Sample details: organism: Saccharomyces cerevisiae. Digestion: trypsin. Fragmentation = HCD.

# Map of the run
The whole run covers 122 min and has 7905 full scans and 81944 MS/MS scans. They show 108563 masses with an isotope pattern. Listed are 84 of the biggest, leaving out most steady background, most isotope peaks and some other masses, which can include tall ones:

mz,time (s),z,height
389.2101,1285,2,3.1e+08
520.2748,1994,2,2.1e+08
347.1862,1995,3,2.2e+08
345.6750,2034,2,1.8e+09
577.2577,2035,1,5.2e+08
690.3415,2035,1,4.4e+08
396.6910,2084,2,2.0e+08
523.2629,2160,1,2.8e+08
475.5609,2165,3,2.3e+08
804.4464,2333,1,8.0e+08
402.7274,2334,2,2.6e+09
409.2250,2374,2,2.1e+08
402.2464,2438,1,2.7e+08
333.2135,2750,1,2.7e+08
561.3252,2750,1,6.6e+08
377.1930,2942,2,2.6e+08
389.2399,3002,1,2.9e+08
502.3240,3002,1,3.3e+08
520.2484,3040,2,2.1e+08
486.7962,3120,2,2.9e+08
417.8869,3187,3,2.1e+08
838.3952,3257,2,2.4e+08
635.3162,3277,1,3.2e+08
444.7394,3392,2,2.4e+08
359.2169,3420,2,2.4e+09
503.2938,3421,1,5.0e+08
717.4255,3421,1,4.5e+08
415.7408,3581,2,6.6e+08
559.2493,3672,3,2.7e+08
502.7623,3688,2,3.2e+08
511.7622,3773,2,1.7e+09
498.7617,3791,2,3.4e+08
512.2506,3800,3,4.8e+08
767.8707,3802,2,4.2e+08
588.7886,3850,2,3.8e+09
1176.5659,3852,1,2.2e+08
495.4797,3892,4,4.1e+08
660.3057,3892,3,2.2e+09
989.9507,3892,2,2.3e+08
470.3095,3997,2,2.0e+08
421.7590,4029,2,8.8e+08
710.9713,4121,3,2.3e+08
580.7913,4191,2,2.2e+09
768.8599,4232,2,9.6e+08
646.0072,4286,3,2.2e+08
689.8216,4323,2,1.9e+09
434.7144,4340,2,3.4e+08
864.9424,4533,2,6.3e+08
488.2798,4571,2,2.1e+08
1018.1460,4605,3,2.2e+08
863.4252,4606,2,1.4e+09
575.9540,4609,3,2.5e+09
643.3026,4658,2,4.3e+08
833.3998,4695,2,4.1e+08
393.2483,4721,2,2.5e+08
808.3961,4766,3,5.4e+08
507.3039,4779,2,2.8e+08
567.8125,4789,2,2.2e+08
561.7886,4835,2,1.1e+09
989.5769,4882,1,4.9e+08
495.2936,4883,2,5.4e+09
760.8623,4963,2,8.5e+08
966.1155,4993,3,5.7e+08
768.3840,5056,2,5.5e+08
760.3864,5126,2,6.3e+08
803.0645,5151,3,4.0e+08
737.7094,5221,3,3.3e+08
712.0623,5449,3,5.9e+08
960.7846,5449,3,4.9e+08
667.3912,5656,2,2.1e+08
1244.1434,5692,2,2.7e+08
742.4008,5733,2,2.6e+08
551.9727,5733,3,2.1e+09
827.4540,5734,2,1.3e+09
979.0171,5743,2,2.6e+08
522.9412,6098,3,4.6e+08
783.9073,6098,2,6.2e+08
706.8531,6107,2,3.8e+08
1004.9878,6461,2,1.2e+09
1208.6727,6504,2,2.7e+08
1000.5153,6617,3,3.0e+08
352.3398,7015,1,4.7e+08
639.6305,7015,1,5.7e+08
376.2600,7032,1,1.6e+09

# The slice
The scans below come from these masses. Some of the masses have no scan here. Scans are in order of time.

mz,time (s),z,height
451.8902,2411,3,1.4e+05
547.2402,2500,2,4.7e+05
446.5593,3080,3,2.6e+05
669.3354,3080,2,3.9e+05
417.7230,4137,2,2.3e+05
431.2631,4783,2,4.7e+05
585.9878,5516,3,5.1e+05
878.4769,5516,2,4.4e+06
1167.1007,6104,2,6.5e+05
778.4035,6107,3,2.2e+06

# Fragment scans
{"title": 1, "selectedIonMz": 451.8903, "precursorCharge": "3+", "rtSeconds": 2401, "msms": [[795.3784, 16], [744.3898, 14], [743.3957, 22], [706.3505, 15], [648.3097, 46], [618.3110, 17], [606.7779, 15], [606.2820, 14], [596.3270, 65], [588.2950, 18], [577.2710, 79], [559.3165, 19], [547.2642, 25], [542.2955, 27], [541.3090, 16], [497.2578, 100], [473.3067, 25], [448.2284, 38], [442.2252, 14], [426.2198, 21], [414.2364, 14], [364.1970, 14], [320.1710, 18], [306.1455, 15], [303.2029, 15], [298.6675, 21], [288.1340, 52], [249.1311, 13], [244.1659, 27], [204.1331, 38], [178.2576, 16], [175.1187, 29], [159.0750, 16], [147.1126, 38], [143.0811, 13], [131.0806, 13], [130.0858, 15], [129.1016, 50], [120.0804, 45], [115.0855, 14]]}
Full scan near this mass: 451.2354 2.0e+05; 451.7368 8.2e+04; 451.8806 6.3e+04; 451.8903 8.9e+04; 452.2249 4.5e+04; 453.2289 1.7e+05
Fragment ions: {"y1 +K": 147.11, "y2 +G": 204.13, "y3 +V": 303.20, "y5 +QQ": 559.32, "y6 +M(+15.99)": 706.35, "b2 +RY": 320.17, "b3 +Q": 448.23, "b4 +E": 577.27, "b5 +A": 648.31, "y1-H2O": 129.10, "y1-NH3": 130.09, "y4-NH3": 414.24, "y5-NH3": 542.30}
Best hit: RYQEAM(+15.99)QQVGK
How sure: confident

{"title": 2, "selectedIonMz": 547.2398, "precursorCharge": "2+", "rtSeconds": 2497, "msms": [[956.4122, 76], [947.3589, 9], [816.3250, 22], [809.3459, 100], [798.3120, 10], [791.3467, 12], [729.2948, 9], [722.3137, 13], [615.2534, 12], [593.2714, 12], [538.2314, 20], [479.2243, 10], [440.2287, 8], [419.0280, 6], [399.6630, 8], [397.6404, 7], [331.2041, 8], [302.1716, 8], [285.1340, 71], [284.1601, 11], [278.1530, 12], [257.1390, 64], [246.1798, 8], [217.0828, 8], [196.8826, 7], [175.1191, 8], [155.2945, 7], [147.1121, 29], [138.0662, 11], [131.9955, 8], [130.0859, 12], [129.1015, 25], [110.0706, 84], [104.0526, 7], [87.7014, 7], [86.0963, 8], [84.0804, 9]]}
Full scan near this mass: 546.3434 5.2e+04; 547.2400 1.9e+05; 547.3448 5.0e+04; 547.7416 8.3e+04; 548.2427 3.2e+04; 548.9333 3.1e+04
Fragment ions: {"y1 +K": 147.11, "y2 +M": 278.15, "y4 +NS": 479.22, "y5 +N": 593.27, "y6 +E": 722.31, "y7 +S": 809.35, "y8 +F": 956.41, "b2 +HF": 285.13, "b5 +SEN": 615.25, "b6 +N": 729.29, "b7 +S": 816.33, "b8 +M": 947.36, "y1-H2O": 129.10, "y1-NH3": 130.09, "b7-H2O": 798.31, "b7-H2O^2": 399.66, "a2": 257.14, "prec-H2O^2": 538.23, "int SE": 217.08, "imm(K-NH3)": 84.08, "imm(M)": 104.05, "imm(H)": 110.07}
Best hit: HFSENNSMK
How sure: confident

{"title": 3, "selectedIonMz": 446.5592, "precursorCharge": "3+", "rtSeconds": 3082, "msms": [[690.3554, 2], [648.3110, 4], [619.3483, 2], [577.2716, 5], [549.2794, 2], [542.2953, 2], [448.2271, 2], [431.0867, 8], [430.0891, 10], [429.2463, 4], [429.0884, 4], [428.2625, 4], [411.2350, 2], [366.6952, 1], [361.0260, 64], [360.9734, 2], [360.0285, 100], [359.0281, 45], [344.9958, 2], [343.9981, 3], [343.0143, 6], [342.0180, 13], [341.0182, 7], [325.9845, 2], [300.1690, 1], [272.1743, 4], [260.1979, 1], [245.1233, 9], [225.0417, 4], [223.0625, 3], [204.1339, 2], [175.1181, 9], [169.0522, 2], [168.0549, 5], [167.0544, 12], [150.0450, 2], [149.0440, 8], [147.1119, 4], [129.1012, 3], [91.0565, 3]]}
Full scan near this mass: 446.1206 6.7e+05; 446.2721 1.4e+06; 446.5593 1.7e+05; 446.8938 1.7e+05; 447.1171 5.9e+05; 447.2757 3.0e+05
Relative to scan 1, this peptide measures about 15.99 Da lighter. Shared peaks include that scan's b3, b4, b5, y1 and y2. Shifted by that mass: that scan's y6 to 690.36.
Fragment ions: {"y1 +K": 147.11, "y2 +G": 204.13, "y6": 690.36, "b3 +RYQ": 448.23, "b4 +E": 577.27, "b5 +A": 648.31, "y1-H2O": 129.10, "y5-NH3": 542.30, "a4": 549.28}
Best hit: RYQEAMQQVGK
How sure: probable

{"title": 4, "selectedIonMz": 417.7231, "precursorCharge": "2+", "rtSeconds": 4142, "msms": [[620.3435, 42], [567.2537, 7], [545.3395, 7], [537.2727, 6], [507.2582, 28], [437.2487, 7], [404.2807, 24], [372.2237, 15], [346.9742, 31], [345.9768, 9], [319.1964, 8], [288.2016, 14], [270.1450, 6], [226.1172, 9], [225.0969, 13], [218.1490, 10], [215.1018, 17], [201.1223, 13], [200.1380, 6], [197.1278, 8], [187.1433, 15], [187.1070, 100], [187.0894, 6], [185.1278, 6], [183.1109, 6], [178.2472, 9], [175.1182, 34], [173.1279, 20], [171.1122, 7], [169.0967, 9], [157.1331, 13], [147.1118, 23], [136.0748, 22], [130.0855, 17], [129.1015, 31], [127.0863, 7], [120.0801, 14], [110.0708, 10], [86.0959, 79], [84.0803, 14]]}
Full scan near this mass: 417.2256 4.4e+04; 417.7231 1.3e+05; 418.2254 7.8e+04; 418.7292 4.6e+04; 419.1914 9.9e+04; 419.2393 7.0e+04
Fragment ions: {"y1 +K": 147.11, "y2 +A": 218.15, "y3 +T": 319.20, "y5 +GM": 507.26, "y6 +L": 620.34, "b2 +DV": 215.10, "y1-H2O": 129.10, "y1-NH3": 130.09, "y2-H2O": 200.14, "y2-NH3": 201.12, "a2": 187.11, "int LG": 171.11, "imm(K-NH3)": 84.08, "imm(L/I)": 86.10}
Best hit: DVLGMTAK
How sure: confident

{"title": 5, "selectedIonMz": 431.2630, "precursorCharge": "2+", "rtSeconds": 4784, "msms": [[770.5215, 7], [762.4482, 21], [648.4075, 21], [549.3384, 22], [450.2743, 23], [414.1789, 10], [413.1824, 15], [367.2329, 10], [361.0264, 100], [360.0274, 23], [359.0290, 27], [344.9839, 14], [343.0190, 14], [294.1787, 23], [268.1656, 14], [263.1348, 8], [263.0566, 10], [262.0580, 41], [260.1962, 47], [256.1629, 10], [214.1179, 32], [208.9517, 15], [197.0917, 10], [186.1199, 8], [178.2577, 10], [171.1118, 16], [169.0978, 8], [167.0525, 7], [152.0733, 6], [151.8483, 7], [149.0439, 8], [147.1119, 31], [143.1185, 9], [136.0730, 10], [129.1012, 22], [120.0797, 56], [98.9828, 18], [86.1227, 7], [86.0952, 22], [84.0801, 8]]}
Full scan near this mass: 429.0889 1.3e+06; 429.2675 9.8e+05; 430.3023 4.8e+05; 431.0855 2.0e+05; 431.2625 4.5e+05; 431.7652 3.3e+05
Fragment ions: {"y1 +K": 147.11, "y2 +F": 294.18, "y4 +GV": 450.27, "y5 +V": 549.34, "y6 +V": 648.41, "y7 +N": 762.45, "b2 +VN": 214.12, "y1-H2O": 129.10, "b2-NH3": 197.09, "int VVG": 256.16, "imm(K-NH3)": 84.08, "imm(F)": 120.08}
Best hit: VNVVGVFK
How sure: confident

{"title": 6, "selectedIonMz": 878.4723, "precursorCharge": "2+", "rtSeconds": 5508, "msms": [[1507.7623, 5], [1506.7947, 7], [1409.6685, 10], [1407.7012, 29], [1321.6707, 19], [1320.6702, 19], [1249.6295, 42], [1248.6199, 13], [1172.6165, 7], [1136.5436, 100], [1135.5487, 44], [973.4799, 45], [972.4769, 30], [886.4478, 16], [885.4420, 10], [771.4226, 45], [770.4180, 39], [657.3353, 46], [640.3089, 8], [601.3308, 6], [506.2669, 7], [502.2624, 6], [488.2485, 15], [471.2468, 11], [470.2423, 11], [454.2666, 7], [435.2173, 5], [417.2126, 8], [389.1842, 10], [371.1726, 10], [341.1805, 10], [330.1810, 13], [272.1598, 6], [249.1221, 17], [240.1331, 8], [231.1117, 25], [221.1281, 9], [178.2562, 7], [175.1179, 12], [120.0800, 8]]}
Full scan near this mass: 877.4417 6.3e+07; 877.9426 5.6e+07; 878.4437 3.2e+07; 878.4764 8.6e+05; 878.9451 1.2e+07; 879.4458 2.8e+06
Fragment ions: {"y1 +R": 175.12, "b3 +SLA": 272.16, "b8": 771.42, "b9 +D": 886.45, "y5-NH3": 657.34}
Best hit: SLADLTAVDVPTRQNR
How sure: probable

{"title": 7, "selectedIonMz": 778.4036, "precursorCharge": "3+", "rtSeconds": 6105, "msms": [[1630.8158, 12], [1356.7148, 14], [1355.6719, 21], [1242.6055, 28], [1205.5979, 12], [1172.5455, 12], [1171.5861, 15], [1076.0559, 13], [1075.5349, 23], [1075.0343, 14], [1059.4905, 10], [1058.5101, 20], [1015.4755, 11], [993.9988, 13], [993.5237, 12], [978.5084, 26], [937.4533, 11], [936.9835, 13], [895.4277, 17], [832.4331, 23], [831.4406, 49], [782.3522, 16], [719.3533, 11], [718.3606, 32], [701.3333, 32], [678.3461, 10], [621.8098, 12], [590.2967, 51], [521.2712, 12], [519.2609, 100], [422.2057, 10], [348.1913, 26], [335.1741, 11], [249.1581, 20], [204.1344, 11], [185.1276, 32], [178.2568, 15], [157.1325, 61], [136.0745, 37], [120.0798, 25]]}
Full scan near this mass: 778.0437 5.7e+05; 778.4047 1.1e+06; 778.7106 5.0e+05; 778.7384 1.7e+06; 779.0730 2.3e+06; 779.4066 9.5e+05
Fragment ions: {"y2 +GK": 204.13, "y3 +M": 335.17, "y4 +S": 422.21, "y5 +P": 519.26, "y6 +A": 590.30, "y7 +Q": 718.36, "y8 +L": 831.44, "y9 +F": 978.51, "y17^2": 936.98, "y18^2 +I": 993.52, "y19^2 +Y": 1075.03, "b2 +AI": 185.13, "b3 +Y": 348.19, "b9": 1015.48, "b11 +LN": 1242.61, "b11^2": 621.81, "b12 +L": 1355.67, "b12^2": 678.35, "y7-NH3": 701.33, "a2": 157.13, "imm(F)": 120.08, "imm(Y)": 136.07, "y19^2 isotope": 1075.53}
Best hit: AIYIDQSHSLNLFLQAPSMGK
How sure: confident

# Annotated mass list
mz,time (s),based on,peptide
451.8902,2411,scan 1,RYQEAM(+15.99)QQVGK
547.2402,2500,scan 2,HFSENNSMK
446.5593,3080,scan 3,RYQEAMQQVGK
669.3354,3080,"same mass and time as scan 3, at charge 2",RYQEAMQQVGK
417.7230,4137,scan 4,DVLGMTAK
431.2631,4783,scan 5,VNVVGVFK
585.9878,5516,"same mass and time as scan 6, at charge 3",SLADLTAVDVPTRQNR
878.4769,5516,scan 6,SLADLTAVDVPTRQNR
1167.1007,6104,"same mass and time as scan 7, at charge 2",AIYIDQSHSLNLFLQAPSMGK
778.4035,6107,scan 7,AIYIDQSHSLNLFLQAPSMGK